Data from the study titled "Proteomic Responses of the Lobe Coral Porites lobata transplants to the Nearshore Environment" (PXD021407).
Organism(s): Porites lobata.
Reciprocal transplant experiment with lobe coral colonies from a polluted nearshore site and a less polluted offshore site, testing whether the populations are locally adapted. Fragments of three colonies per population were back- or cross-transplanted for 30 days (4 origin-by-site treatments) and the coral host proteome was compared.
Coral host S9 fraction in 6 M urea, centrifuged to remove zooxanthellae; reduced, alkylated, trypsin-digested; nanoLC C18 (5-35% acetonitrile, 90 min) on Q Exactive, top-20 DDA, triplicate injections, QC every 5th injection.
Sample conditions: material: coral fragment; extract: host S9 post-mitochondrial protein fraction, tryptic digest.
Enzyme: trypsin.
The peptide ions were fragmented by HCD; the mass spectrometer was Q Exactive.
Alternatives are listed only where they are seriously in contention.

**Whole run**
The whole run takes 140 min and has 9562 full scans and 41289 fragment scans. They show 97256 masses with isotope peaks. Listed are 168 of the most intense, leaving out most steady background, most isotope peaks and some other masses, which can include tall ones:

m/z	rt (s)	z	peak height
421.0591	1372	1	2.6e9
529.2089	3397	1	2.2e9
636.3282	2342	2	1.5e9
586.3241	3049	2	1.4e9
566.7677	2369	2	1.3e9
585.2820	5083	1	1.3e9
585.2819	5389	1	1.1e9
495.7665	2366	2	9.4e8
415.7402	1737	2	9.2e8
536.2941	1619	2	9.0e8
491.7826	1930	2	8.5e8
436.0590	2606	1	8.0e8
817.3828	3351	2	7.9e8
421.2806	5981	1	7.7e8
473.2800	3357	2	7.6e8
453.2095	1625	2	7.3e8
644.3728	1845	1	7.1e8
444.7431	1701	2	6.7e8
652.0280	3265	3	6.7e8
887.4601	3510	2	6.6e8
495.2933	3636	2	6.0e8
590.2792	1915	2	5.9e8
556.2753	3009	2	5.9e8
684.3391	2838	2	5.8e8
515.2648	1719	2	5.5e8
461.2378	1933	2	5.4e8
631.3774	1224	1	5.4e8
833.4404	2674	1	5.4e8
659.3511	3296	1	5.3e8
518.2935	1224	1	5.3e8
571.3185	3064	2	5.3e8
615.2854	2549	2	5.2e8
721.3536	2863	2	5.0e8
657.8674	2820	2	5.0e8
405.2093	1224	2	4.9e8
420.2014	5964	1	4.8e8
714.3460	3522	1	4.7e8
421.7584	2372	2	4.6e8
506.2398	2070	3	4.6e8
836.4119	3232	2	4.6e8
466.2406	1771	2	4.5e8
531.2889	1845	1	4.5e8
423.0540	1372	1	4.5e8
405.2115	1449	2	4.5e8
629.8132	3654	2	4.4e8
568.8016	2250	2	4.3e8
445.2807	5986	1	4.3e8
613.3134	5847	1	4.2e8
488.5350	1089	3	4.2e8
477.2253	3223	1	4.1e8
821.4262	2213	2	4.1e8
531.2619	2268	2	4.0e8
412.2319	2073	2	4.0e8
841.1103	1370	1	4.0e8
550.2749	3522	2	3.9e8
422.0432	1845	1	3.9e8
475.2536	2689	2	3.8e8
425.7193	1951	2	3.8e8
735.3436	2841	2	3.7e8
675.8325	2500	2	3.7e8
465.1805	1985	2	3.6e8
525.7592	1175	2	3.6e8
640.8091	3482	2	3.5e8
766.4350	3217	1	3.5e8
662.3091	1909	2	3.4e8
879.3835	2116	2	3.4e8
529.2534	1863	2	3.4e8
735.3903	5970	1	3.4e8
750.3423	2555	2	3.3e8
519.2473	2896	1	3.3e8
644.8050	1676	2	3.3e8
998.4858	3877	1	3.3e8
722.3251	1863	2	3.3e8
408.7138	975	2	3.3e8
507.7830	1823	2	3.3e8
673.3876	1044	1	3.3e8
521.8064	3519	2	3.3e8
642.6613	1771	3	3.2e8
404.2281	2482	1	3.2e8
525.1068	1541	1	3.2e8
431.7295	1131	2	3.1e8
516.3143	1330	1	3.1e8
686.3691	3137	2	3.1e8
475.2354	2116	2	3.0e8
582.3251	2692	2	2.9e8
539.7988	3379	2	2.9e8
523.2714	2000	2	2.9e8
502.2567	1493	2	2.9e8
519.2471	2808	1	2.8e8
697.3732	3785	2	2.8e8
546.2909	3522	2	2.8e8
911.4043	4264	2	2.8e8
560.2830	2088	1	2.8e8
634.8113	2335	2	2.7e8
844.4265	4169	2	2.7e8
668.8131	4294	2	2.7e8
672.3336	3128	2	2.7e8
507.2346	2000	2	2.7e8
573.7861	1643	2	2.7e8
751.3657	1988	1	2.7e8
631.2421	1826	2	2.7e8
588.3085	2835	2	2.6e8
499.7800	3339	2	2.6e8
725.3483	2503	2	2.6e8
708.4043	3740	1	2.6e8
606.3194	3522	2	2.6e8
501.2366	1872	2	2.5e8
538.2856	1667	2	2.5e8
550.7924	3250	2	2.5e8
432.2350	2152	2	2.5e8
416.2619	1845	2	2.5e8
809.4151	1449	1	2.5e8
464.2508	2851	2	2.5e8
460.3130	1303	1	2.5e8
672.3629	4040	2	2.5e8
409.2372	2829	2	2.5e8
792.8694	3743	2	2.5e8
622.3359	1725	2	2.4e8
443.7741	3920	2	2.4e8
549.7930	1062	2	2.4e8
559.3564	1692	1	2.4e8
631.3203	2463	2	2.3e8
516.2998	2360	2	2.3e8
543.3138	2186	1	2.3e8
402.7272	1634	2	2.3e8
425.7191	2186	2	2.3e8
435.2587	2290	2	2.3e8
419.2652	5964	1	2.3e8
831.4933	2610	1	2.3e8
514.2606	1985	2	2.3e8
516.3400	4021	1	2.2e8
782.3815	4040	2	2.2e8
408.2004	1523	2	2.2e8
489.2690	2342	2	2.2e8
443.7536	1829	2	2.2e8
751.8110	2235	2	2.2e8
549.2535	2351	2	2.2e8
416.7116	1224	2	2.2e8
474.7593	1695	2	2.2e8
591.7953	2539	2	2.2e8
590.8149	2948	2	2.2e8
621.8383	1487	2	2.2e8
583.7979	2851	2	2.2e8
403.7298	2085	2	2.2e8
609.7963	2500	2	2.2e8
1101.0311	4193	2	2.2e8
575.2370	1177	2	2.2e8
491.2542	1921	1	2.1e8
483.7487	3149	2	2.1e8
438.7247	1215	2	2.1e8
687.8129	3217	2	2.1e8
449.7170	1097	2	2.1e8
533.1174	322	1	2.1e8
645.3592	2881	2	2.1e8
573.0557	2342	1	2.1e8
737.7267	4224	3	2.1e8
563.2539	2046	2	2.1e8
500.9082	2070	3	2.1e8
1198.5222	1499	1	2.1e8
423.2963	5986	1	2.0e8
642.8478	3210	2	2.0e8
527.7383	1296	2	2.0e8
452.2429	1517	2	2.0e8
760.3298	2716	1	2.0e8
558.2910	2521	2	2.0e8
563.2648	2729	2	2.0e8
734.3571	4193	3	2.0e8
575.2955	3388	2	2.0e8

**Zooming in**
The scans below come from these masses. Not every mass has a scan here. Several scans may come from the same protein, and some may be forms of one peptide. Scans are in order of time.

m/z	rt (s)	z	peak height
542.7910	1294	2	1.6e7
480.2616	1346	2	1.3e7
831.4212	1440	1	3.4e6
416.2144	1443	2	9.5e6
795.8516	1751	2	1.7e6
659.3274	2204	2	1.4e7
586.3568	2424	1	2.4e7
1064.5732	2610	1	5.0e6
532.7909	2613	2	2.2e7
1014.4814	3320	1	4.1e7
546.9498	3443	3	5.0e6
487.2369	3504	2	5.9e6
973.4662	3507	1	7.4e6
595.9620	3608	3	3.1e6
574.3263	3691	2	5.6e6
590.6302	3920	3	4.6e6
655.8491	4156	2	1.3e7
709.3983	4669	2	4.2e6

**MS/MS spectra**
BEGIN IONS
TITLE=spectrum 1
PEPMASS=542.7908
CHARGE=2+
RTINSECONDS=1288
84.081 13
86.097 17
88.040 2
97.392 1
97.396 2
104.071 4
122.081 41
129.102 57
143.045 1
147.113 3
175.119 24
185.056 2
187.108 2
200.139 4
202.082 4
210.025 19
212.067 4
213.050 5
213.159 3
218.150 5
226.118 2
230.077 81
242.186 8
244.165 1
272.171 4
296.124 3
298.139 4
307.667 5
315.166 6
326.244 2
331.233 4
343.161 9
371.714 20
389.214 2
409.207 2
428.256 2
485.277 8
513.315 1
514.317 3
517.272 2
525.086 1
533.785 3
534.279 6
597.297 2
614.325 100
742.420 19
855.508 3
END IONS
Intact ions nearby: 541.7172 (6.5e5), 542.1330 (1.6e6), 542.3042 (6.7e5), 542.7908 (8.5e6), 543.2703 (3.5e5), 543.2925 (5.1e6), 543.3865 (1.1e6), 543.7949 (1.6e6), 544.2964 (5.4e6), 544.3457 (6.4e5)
Peak identities: 175.119: y1+ +R, 389.214: y3+ +VD, 517.272: y4+ +Q, 614.325: y5+ +P, 307.667: y5++, 742.420: y6+ +K, 371.714: y6++, 855.508: y7+ +I, 428.256: y7++, 485.277: y8++ +N, 230.077: b2+ +DN, 343.161: b3+ +I, 597.297: y5-NH3+, 212.067: b2-H2O+, 213.050: b2-NH3+, 88.040: a1+, 202.082: a2+, 315.166: a3+, 533.785: precursor-H2O++, 534.279: precursor-NH3++, 226.118: internal PQ, 242.186: internal IK, 84.081: immonium K-NH3, 86.097: immonium L/I
Match: DNIKPQVDR
Match probability: 99%
Alternatives: none

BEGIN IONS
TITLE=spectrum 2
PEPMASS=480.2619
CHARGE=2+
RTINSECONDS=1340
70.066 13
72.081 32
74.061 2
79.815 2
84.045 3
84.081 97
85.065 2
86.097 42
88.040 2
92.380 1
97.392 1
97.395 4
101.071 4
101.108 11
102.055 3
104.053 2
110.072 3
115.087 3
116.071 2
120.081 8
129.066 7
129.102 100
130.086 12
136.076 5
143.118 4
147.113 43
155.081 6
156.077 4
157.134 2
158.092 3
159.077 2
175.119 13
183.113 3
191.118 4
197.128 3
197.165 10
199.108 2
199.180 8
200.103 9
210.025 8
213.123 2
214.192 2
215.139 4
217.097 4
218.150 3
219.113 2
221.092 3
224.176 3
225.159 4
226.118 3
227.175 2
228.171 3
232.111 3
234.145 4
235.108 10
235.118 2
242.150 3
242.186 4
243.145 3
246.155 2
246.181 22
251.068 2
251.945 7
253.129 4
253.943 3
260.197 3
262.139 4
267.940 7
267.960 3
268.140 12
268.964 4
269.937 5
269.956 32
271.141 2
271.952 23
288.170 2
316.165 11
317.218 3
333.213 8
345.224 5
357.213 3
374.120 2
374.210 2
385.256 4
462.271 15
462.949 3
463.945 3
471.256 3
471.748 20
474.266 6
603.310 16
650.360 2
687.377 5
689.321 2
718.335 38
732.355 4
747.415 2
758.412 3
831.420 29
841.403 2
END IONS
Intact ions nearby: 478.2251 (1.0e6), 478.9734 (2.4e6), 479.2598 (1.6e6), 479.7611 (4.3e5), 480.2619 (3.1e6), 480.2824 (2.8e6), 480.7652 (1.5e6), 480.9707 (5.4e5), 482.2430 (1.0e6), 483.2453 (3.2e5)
Peak identities: 175.119: y1+ +R, 246.155: y2+ +A, 345.224: y3+ +V, 474.266: y4+ +E, 603.310: y5+ +E, 718.335: y6+ +D, 831.420: y7+ +L, 242.186: b2+ +KL, 357.213: b3+ +D, 158.092: y1-NH3+, 224.176: b2-H2O+, 225.159: b2-NH3+, 235.118: b4-NH3++, 101.108: a1+, 214.192: a2+, 471.256: precursor-H2O++, 471.748: precursor-NH3++, 374.120: internal DEE, 72.081: immonium V, 84.045: immonium E-H2O, 84.081: immonium K-NH3, 86.097: immonium L/I, 88.040: immonium D, 102.055: immonium E
Match: KLDEEVAR
Match probability: 99%
Alternatives: none

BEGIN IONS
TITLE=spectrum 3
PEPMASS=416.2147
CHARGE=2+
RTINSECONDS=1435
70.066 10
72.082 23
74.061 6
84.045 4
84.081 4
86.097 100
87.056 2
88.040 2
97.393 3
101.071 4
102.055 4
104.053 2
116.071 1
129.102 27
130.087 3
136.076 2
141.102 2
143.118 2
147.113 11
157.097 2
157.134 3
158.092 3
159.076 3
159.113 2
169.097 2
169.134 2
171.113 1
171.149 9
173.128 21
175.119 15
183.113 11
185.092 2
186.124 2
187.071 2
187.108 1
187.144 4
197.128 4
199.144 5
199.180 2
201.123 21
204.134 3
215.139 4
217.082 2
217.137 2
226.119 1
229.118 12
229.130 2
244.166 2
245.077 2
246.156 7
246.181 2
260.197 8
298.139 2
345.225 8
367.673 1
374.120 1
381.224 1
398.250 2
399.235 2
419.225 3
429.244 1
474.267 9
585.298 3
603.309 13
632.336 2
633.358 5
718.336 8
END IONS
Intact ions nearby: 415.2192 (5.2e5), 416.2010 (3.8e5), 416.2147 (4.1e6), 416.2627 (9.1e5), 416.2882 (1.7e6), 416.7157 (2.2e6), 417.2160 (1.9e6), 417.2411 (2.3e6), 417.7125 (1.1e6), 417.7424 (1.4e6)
Relative to scan 2, the neutral mass is about 128.09 Da lighter. Shared peaks include scan 2's y1+, y2+, y3+, y4+, y5+ and y6+. Shifted by that mass: scan 2's b3+ to 229.118 (b2+ here).
Peak identities: 175.119: y1+ +R, 246.156: y2+ +A, 345.225: y3+ +V, 474.267: y4+ +E, 603.309: y5+ +E, 718.336: y6+ +D, 229.118: b2+ +LD, 158.092: y1-NH3+, 229.130: y2-NH3+, 585.298: y5-H2O+, 201.123: a2+, 143.118: internal VA-CO, 171.113: internal VA, 217.082: internal DE-CO, 245.077: internal DE, 374.120: internal DEE, 72.082: immonium V, 84.045: immonium E-H2O, 86.097: immonium L/I, 88.040: immonium D, 102.055: immonium E
Match: LDEEVAR
Match probability: 99%
Alternatives: none

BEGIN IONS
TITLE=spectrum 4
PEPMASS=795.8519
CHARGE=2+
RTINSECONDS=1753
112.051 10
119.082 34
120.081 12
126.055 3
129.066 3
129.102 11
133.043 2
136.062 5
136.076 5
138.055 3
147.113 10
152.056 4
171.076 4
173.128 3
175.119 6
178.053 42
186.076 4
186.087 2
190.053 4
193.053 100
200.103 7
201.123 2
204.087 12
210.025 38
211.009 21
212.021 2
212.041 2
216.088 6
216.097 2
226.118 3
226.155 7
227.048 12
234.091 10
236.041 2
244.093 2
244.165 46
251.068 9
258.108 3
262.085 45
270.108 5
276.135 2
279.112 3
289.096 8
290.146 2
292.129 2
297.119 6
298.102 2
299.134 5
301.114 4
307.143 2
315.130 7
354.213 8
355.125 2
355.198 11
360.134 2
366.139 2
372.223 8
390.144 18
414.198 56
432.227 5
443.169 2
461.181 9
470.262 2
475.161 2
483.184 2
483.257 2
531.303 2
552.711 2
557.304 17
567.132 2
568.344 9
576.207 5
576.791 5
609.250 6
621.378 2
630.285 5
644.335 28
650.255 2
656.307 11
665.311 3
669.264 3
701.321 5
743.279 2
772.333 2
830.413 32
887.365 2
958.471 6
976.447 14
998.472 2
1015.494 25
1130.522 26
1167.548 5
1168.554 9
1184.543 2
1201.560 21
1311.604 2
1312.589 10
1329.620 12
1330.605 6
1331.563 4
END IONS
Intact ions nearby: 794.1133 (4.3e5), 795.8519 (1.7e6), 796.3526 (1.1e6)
Peak identities: 147.113: y1+ +K, 244.165: y2+ +P, 372.223: y3+ +Q, 557.304: y5+ +GQ, 644.335: y6+ +S, 830.413: y7+ +W, 958.471: y8+ +Q, 1015.494: y9+ +G, 1130.522: y10+ +D, 1201.560: y11+ +A, 1329.620: y12+ +Q, 665.311: y12++, 262.085: b2+ +TC[+57.0215], 390.144: b3+ +Q, 461.181: b4+ +A, 576.207: b5+ +D, 129.102: y1-H2O+, 226.155: y2-H2O+, 354.213: y3-H2O+, 355.198: y3-NH3+, 483.257: y4-NH3+, 998.472: y9-NH3+, 1311.604: y12-H2O+, 1312.589: y12-NH3+, 656.307: y12-H2O++, 443.169: b4-H2O+, 743.279: b7-H2O+, 234.091: a2+, 244.093: internal ADG, 301.114: internal DGQ, 315.130: internal QAD, 360.134: internal C[+57.0215]QA, 475.161: internal C[+57.0215]QAD, 133.043: immonium C(cam)
Match: TC[+57.0215]QADGQWSGQQPK
Match probability: 99%
Alternatives: none

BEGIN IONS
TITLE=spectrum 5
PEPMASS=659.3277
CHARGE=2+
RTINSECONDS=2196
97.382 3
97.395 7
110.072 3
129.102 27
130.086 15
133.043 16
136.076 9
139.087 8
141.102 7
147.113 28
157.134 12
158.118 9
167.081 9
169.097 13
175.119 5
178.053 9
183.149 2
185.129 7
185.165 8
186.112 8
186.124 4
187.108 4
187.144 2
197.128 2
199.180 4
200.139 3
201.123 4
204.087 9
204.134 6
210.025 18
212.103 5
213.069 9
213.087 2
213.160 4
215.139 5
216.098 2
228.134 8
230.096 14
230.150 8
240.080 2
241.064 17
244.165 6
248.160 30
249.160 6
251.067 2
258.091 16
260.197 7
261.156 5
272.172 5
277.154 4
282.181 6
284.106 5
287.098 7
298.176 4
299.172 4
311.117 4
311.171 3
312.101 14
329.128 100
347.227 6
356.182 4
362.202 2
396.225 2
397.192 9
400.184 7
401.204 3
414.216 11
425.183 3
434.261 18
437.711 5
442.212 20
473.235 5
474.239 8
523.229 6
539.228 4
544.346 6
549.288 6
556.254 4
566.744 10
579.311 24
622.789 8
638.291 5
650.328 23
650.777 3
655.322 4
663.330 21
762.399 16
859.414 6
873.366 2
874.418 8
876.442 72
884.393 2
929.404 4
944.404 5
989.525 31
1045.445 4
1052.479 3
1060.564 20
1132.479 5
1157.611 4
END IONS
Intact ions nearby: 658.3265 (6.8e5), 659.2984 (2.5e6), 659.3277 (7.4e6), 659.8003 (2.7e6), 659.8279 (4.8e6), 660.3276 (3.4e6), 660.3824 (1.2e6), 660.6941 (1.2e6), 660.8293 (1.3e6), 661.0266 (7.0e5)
Peak identities: 147.113: y1+ +K, 248.160: y2+ +T, 347.227: y3+ +V, 434.261: y4+ +S, 549.288: y5+ +D, 663.330: y6+ +N, 762.399: y7+ +V, 876.442: y8+ +N, 989.525: y9+ +I, 1060.564: y10+ +A, 1157.611: y11+ +P, 579.311: y11++, 258.091: b2+ +C[+57.0215]P, 329.128: b3+ +A, 442.212: b4+ +I, 556.254: b5+ +N, 655.322: b6+ +V, 884.393: b8+ +ND, 129.102: y1-H2O+, 130.086: y1-NH3+, 230.150: y2-H2O+, 859.414: y8-NH3+, 240.080: b2-H2O+, 311.117: b3-H2O+, 539.228: b5-NH3+, 638.291: b6-NH3+, 1052.479: b10-H2O+, 133.043: a1+, 230.096: a2+, 414.216: a4+, 141.102: internal PA-CO, 157.134: internal AI-CO, 169.097: internal PA, 185.129: internal AI, 187.108: internal SV, 200.139: internal IN-CO, 201.123: internal VT, 228.134: internal IN, 282.181: internal PAI, 299.172: internal AIN, 396.225: internal PAIN
Match: C[+57.0215]PAINVNDSVTK
Match probability: 99%
Alternatives: none

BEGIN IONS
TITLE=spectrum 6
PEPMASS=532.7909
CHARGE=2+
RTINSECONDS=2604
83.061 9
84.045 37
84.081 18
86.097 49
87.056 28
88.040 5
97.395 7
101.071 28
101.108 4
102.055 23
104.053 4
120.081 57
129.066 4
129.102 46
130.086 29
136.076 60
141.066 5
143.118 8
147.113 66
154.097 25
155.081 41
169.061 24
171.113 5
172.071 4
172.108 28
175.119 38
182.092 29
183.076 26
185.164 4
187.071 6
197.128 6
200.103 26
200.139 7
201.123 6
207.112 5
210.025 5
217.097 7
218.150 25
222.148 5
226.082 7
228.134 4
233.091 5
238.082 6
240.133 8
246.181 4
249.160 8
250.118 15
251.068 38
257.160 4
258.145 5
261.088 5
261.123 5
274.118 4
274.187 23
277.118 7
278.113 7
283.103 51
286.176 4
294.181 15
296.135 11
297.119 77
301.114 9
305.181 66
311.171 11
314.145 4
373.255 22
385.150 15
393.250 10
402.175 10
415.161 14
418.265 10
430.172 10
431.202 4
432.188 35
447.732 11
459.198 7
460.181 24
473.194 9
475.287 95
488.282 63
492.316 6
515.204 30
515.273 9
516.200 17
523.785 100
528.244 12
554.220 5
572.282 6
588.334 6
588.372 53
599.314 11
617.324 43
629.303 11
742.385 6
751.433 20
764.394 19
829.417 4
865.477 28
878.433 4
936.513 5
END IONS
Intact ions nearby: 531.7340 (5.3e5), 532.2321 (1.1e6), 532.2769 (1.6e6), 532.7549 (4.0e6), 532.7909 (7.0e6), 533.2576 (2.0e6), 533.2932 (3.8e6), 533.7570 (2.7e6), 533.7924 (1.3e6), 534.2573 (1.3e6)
Peak identities: 147.113: y1+ +K, 218.150: y2+ +A, 305.181: y3+ +S, 418.265: y4+ +I, 475.287: y5+ +G, 588.372: y6+ +L, 751.433: y7+ +Y, 865.477: y8+ +N, 936.513: y9+ +A, 200.103: b2+ +QA, 314.145: b3+ +N, 129.102: y1-H2O+, 130.086: y1-NH3+, 200.139: y2-H2O+, 201.123: y2-NH3+, 286.176: y6-NH3++, 182.092: b2-H2O+, 183.076: b2-NH3+, 296.135: b3-H2O+, 297.119: b3-NH3+, 459.198: b4-H2O+, 460.181: b4-NH3+, 572.282: b5-H2O+, 629.303: b6-H2O+, 742.385: b7-H2O+, 829.417: b8-H2O+, 101.071: a1+, 172.108: a2+, 523.785: precursor-H2O++, 143.118: internal LG-CO, 171.113: internal LG, 240.133: internal GIS-H2O, 250.118: internal NY-CO, 258.145: internal GIS, 278.113: internal NY, 84.045: immonium Q-NH3, 84.081: immonium K-NH3, 86.097: immonium L/I, 87.056: immonium N, 101.108: immonium K, 136.076: immonium Y
Match: QANYLGISAK
Match probability: 99%
Alternatives: none

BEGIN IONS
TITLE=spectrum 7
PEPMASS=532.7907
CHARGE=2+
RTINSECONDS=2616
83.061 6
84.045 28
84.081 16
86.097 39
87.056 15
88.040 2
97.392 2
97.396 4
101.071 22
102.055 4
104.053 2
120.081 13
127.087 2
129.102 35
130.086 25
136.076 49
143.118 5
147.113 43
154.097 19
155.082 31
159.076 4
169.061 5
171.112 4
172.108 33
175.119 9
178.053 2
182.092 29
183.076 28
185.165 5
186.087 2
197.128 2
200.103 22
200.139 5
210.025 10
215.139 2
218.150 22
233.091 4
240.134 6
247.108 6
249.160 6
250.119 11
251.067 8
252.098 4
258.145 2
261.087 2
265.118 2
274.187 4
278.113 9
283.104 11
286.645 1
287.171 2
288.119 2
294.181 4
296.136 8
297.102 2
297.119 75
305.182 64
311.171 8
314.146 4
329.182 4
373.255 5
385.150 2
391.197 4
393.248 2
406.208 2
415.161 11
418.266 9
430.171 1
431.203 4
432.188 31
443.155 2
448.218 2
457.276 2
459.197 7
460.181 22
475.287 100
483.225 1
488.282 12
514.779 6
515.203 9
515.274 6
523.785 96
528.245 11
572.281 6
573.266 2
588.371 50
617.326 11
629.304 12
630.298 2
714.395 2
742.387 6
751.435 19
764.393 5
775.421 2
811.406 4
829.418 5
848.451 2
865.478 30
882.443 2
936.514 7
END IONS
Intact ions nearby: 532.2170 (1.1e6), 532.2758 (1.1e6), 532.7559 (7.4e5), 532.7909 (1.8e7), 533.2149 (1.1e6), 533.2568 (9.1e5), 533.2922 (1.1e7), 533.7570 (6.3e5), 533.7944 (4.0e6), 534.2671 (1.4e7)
Same precursor as scan 6 and at about the same time. Recurring here: that scan's y2+, y3+, y4+, y5+, y6+, y7+, y8+ and y9+.
Peak identities: 147.113: y1+ +K, 218.150: y2+ +A, 305.182: y3+ +S, 418.266: y4+ +I, 475.287: y5+ +G, 588.371: y6+ +L, 751.435: y7+ +Y, 865.478: y8+ +N, 936.514: y9+ +A, 200.103: b2+ +QA, 314.146: b3+ +N, 129.102: y1-H2O+, 130.086: y1-NH3+, 200.139: y2-H2O+, 287.171: y3-H2O+, 457.276: y5-H2O+, 848.451: y8-NH3+, 182.092: b2-H2O+, 183.076: b2-NH3+, 296.136: b3-H2O+, 297.119: b3-NH3+, 459.197: b4-H2O+, 460.181: b4-NH3+, 572.281: b5-H2O+, 573.266: b5-NH3+, 629.304: b6-H2O+, 742.387: b7-H2O+, 829.418: b8-H2O+, 101.071: a1+, 172.108: a2+, 523.785: precursor-H2O++, 143.118: internal LG-CO, 159.076: internal SA, 171.112: internal LG, 186.087: internal AN, 240.134: internal GIS-H2O, 250.119: internal NY-CO, 258.145: internal GIS, 278.113: internal NY, 329.182: internal GISA, 391.197: internal NYL, 448.218: internal NYLG, 84.045: immonium Q-NH3, 84.081: immonium K-NH3, 86.097: immonium L/I, 87.056: immonium N, 136.076: immonium Y
Match: QANYLGISAK
Match probability: 99%
Alternatives: none

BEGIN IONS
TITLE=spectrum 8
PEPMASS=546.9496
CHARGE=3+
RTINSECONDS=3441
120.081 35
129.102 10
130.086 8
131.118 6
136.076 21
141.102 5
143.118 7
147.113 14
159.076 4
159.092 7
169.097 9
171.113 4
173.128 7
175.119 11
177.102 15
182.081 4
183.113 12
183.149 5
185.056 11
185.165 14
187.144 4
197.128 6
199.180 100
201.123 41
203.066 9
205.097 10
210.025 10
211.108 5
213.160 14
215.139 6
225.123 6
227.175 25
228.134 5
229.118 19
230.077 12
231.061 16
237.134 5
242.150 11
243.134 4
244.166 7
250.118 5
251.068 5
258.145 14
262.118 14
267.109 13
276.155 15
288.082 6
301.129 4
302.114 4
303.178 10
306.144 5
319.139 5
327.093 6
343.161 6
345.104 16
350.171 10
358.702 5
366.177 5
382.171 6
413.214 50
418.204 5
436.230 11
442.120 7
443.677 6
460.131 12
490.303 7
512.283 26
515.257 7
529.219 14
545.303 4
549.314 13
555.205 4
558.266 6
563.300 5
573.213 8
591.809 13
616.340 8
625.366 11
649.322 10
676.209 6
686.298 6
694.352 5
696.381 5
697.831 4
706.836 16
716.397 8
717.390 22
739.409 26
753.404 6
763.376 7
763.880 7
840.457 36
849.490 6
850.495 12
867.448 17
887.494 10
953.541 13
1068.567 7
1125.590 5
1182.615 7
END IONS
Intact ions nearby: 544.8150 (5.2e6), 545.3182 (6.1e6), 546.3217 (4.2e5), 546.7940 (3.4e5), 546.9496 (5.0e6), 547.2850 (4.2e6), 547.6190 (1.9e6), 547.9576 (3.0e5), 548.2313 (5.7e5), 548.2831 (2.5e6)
Peak identities: 147.113: y1+ +K, 276.155: y2+ +E, 413.214: y3+ +H, 512.283: y4+ +V, 625.366: y5+ +L, 739.409: y6+ +N, 840.457: y7+ +T, 953.541: y8+ +L, 1068.567: y9+ +D, 1125.590: y10+ +G, 563.300: y10++, 1182.615: y11+ +G, 591.809: y11++, 649.322: y12++ +D, 706.836: y13++ +D, 763.376: y14++ +L, 227.175: b2+ +IL, 686.298: b7+, 129.102: y1-H2O+, 130.086: y1-NH3+, 258.145: y2-H2O+, 697.831: y13-H2O++, 199.180: a2+, 230.077: internal DGG, 288.082: internal DDG, 343.161: internal GGDL, 345.104: internal DDGG, 366.177: internal VHE, 763.880: y14++ isotope
Match: ILDDGGDLTNLVHEK
Match probability: 99%
Alternatives: none

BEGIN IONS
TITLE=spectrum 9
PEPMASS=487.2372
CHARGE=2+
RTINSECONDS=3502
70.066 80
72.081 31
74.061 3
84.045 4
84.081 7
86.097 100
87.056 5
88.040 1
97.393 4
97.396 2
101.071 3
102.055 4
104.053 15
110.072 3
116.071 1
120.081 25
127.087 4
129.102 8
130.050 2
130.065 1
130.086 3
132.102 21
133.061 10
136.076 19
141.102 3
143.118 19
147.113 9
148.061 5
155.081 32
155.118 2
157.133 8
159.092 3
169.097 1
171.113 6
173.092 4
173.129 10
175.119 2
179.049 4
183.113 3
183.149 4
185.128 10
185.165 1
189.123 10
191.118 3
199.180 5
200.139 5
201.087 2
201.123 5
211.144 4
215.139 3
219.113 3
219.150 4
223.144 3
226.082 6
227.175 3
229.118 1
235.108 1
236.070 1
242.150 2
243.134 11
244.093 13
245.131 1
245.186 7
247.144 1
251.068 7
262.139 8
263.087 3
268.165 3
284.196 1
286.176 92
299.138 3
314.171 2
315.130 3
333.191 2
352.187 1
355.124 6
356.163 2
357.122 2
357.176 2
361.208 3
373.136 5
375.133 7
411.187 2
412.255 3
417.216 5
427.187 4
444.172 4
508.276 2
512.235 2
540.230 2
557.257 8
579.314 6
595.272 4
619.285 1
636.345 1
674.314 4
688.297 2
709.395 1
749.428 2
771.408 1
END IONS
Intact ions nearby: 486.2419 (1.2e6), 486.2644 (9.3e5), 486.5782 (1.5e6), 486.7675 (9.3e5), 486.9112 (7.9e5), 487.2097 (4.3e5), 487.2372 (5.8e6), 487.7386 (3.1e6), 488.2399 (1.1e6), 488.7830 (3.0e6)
Peak identities: 132.102: y1+ +L, 189.123: y2+ +G, 286.176: y3+ +P, 417.216: y4+ +M, 185.128: b2+ +LA, 314.171: b3+ +E, 557.257: b5+ +NE, 688.297: b6+ +M, 171.113: y2-H2O+, 268.165: y3-H2O+, 411.187: b4-NH3+, 540.230: b5-NH3+, 157.133: a2+, 127.087: internal PG-CO, 155.081: internal PG, 173.092: internal AE-CO, 201.087: internal AE, 226.082: internal EN-H2O, 244.093: internal EN, 315.130: internal AEN, 355.124: internal ENE-H2O, 357.122: internal NEM-H2O, 373.136: internal ENE, 375.133: internal NEM, 444.172: internal AENE, 70.066: immonium P, 84.045: immonium E-H2O, 86.097: immonium L/I, 87.056: immonium N, 102.055: immonium E, 104.053: immonium M
Match: LAENEMPGL
Match probability: 99%
Alternatives: none

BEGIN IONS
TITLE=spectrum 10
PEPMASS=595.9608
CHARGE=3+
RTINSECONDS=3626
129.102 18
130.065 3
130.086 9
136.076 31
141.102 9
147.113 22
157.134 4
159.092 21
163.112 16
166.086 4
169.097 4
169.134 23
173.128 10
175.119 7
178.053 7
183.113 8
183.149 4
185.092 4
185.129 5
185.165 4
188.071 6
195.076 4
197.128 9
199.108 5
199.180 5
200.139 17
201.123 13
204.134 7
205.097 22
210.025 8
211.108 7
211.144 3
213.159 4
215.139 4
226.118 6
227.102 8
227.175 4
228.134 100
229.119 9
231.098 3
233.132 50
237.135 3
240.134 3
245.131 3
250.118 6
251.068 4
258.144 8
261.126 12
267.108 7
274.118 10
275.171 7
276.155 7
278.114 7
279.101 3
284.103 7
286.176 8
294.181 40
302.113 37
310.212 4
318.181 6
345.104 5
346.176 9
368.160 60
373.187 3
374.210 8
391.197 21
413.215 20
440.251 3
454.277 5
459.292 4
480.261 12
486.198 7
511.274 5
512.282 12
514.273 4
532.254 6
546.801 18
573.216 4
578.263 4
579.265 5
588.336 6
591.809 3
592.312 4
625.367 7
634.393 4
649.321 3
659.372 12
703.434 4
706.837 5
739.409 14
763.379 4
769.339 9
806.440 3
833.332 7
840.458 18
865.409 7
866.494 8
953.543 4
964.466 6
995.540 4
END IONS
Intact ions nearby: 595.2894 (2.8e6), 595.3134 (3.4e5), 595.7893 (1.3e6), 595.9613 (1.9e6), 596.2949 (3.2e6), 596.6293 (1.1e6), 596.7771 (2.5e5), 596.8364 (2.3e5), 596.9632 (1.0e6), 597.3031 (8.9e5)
Against scan 8, this peptide measures about 147.03 Da heavier. Shared peaks include scan 8's y5+, y6+, y7+, y8+, y11++, y12++, y13++ and y14++. Shifted by that mass: that scan's b2+ to 374.210 (b3+ here), b7+ to 833.332 (b8+ here).
Peak identities: 147.113: y1+ +K, 276.155: y2+ +E, 413.215: y3+ +H, 512.282: y4+ +V, 625.367: y5+ +L, 739.409: y6+ +N, 840.458: y7+ +T, 953.543: y8+ +L, 591.809: y11++ +GGD, 649.321: y12++ +D, 706.837: y13++ +D, 763.379: y14++ +L, 261.126: b2+ +M[+15.9949]I, 374.210: b3+ +L, 833.332: b8+, 129.102: y1-H2O+, 130.086: y1-NH3+, 258.144: y2-H2O+, 197.128: b2-CH4SO+, 310.212: b3-CH4SO+, 769.339: b8-CH4SO+, 233.132: a2+, 345.104: internal DDGG, 592.312: y11++ isotope
Match: M[+15.9949]ILDDGGDLTNLVHEK
Match probability: 99%
Alternatives: none

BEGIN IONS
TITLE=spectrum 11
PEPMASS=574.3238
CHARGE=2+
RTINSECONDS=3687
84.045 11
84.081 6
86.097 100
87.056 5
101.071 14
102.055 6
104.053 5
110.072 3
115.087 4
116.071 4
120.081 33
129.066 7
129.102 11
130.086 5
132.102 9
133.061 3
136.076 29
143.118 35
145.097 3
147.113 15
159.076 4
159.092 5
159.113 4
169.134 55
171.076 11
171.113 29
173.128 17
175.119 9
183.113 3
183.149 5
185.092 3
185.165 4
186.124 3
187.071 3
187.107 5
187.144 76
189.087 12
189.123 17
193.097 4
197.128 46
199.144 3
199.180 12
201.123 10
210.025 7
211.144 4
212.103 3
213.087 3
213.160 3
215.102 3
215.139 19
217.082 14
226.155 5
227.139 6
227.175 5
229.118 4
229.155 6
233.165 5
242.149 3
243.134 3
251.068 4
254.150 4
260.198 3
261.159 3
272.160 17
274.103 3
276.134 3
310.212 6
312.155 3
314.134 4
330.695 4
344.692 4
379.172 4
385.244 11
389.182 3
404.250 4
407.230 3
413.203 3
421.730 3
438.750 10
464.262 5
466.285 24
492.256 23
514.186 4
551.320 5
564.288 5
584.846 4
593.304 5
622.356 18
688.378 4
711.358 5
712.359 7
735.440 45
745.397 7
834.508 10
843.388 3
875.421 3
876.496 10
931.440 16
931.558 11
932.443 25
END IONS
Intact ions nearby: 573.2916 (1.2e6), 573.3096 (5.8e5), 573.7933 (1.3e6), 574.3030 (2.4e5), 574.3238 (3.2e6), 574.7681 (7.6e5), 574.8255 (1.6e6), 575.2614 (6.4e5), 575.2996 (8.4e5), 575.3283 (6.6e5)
Peak identities: 147.113: y1+ +K, 260.198: y2+ +I, 404.250: y4+ +SG, 551.320: y5+ +F, 622.356: y6+ +A, 735.440: y7+ +I, 834.508: y8+ +V, 931.558: y9+ +P, 466.285: y9++, 217.082: b2+ +TD, 314.134: b3+ +P, 413.203: b4+ +V, 129.102: y1-H2O+, 130.086: y1-NH3+, 189.087: a2+, 310.212: internal PVI, 312.155: internal DPV, 84.081: immonium K-NH3, 86.097: immonium L/I, 120.081: immonium F
Match: TDPVIAFSGIK
Match probability: 99%
Alternatives: none

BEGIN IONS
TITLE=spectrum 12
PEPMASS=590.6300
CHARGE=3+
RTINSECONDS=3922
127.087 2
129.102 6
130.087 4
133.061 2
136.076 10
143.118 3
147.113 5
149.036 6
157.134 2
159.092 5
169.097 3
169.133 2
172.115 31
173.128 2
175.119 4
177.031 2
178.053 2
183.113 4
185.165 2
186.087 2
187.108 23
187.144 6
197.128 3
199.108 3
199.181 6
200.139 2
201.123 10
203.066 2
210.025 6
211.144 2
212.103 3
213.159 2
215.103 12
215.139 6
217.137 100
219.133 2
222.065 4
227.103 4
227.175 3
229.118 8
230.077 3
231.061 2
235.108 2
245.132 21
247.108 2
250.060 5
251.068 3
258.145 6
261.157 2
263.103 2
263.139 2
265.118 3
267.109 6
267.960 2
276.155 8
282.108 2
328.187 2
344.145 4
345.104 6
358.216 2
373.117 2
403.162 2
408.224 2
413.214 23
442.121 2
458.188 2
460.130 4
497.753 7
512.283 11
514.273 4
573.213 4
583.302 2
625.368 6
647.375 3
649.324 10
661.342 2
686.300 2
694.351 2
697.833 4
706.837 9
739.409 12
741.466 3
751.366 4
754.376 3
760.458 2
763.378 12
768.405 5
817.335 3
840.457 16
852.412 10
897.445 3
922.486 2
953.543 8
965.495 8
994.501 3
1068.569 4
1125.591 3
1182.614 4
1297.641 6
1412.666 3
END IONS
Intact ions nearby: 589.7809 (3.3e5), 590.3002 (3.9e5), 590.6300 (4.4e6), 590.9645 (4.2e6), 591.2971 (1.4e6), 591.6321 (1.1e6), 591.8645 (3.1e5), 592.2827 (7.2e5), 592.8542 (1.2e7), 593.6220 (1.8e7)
Against scan 10, the neutral mass is about 15.99 Da lighter. Shared peaks include that scan's y4+, y5+, y6+, y7+, y8+, y12++, y13++ and y14++. Shifted by that mass: that scan's b2+ to 245.132, b3+ to 358.216, b8+ to 817.335.
Peak identities: 147.113: y1+ +K, 276.155: y2+ +E, 413.214: y3+ +H, 512.283: y4+ +V, 625.368: y5+ +L, 739.409: y6+ +N, 840.457: y7+ +T, 953.543: y8+ +L, 1068.569: y9+ +D, 1125.591: y10+ +G, 1182.614: y11+ +G, 1297.641: y12+ +D, 649.324: y12++, 1412.666: y13+ +D, 706.837: y13++, 763.378: y14++ +L, 245.132: b2+ +MI, 358.216: b3+ +L, 817.335: b8+, 129.102: y1-H2O+, 130.087: y1-NH3+, 258.145: y2-H2O+, 583.302: y11-NH3++, 697.833: y13-H2O++, 754.376: y14-H2O++, 217.137: a2+, 185.165: internal LV-CO, 187.144: internal LT-CO, 197.128: internal LT-H2O, 199.181: internal IL-CO, 201.123: internal LD-CO, 203.066: internal DD-CO, 213.159: internal LV, 215.139: internal LT, 227.175: internal IL, 229.118: internal LD, 230.077: internal DGG, 231.061: internal DD, 267.109: internal HE, 344.145: internal LDD, 345.104: internal DDGG
Match: MILDDGGDLTNLVHEK
Match probability: 99%
Alternatives: none

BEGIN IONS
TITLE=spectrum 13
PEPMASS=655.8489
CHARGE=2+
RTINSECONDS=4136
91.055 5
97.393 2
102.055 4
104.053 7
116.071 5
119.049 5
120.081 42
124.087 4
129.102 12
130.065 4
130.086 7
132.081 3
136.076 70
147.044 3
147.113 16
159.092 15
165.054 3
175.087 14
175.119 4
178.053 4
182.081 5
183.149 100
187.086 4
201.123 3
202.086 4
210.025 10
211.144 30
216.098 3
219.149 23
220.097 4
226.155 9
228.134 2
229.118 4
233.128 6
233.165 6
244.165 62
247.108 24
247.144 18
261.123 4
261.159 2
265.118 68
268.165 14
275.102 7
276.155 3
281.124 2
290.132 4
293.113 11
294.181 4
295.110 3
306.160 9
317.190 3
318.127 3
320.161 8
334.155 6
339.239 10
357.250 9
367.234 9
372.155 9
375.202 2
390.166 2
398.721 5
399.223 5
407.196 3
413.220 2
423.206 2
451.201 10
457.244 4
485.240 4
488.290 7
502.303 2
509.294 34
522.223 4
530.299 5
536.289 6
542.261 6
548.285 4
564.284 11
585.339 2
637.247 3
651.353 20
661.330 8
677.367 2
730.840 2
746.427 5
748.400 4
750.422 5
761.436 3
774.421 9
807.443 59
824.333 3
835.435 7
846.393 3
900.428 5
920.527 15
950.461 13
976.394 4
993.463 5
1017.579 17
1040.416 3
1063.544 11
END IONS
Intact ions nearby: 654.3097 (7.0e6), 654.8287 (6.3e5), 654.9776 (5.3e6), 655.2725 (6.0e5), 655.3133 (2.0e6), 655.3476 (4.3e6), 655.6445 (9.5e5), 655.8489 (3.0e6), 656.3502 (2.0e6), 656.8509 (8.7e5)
Peak identities: 147.113: y1+ +K, 244.165: y2+ +P, 357.250: y3+ +L, 488.290: y4+ +M, 651.353: y5+ +Y, 750.422: y6+ +V, 807.443: y7+ +G, 920.527: y8+ +I, 1017.579: y9+ +P, 509.294: y9++, 293.113: b2+ +EY, 390.166: b3+ +P, 129.102: y1-H2O+, 130.086: y1-NH3+, 226.155: y2-H2O+, 339.239: y3-H2O+, 275.102: b2-H2O+, 372.155: b3-H2O+, 485.240: b4-H2O+, 542.261: b5-H2O+, 102.055: a1+, 265.118: a2+, 183.149: internal PI-CO, 211.144: internal PI, 233.128: internal YP-CO, 261.123: internal YP, 268.165: internal PIG, 295.110: internal YM, 320.161: internal GVY, 367.234: internal PIGV, 451.201: internal GVYM, 530.299: internal PIGVY, 104.053: immonium M, 136.076: immonium Y
Match: EYPIGVYMLPK at M+1
Match probability: 99%
Alternatives: none

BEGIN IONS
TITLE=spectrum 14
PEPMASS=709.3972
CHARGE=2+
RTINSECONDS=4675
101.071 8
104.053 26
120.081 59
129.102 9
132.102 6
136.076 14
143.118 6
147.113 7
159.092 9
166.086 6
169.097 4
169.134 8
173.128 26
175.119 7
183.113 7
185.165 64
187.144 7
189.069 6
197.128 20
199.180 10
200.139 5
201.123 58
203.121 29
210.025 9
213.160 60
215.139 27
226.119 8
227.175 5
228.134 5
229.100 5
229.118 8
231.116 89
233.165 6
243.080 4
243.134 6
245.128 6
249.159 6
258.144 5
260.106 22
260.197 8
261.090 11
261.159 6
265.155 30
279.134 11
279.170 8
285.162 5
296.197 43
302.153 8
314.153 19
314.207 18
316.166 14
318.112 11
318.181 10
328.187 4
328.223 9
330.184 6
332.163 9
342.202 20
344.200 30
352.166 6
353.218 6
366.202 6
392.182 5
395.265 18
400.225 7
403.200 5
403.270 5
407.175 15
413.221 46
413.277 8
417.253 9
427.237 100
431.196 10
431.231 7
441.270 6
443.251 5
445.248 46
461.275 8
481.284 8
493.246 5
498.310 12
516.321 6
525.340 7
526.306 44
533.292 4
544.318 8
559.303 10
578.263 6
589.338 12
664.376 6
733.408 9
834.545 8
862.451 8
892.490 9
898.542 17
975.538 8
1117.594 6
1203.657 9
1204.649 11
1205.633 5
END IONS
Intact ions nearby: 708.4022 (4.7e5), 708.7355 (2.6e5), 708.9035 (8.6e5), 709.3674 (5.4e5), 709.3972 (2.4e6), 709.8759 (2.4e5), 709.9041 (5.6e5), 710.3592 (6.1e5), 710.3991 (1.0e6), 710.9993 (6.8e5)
Peak identities: 175.119: y1+ +R, 664.376: y5+, 892.490: y7+ +DI, 1117.594: y9+ +PQ, 559.303: y9++, 213.160: b2+ +VL, 185.165: a2+, 101.071: immonium Q, 136.076: immonium Y
Match: VLSPQDIYNLVR at M+1
Match probability: 45%
Alternatives: none

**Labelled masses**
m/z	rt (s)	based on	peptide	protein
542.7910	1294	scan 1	DNIKPQVDR	Adenosylhomocysteinase (A0ABN8RHM6)
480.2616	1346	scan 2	KLDEEVAR	Adenosylhomocysteinase (A0ABN8RHM6)
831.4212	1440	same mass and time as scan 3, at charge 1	LDEEVAR	Adenosylhomocysteinase (A0ABN8RHM6)
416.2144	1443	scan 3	LDEEVAR	Adenosylhomocysteinase (A0ABN8RHM6)
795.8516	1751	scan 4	TC[+57.0215]QADGQWSGQQPK	Sushi, von Willebrand factor type A, EGF and pentraxin domain-containing protein 1 (A0ABN8P3E6)
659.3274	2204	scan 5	C[+57.0215]PAINVNDSVTK	Adenosylhomocysteinase (A0ABN8RHM6)
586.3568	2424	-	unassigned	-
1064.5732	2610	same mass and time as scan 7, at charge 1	QANYLGISAK	Adenosylhomocysteinase (A0ABN8RHM6)
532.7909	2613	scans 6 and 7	QANYLGISAK	Adenosylhomocysteinase (A0ABN8RHM6)
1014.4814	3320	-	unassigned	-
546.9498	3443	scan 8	ILDDGGDLTNLVHEK	Adenosylhomocysteinase (A0ABN8RHM6)
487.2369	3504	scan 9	LAENEMPGL	Adenosylhomocysteinase (A0ABN8RHM6)
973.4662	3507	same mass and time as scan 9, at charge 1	LAENEMPGL	Adenosylhomocysteinase (A0ABN8RHM6)
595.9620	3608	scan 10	M[+15.9949]ILDDGGDLTNLVHEK	Adenosylhomocysteinase (A0ABN8RHM6)
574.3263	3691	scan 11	TDPVIAFSGIK	Sushi, von Willebrand factor type A, EGF and pentraxin domain-containing protein 1 (A0ABN8P3E6)
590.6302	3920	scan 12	MILDDGGDLTNLVHEK	Adenosylhomocysteinase (A0ABN8RHM6)
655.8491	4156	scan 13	EYPIGVYMLPK at M+1	Adenosylhomocysteinase (A0ABN8RHM6)
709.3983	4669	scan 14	VLSPQDIYNLVR at M+1 (only a guess)	Sushi, von Willebrand factor type A, EGF and pentraxin domain-containing protein 1 (A0ABN8P3E6), if the peptide is right

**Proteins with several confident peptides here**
- Scans 1, 2, 3, 5, 6, 7, 8, 9, 10, 12 and 13: 9 peptides of Adenosylhomocysteinase (PLOB_00021121, A0ABN8RHM6). These scans cover residues 18-26, 122-137, 170-181, 313-321, 372-390 and 407-416 of its 426 residues.
- Scans 4 and 11: 2 peptides of Sushi, von Willebrand factor type A, EGF and pentraxin domain-containing protein 1 (PLOB_00035863, A0ABN8P3E6). These scans cover residues 2045-2058 and 2242-2252 of its 2405 residues. Scan 14 may belong here too.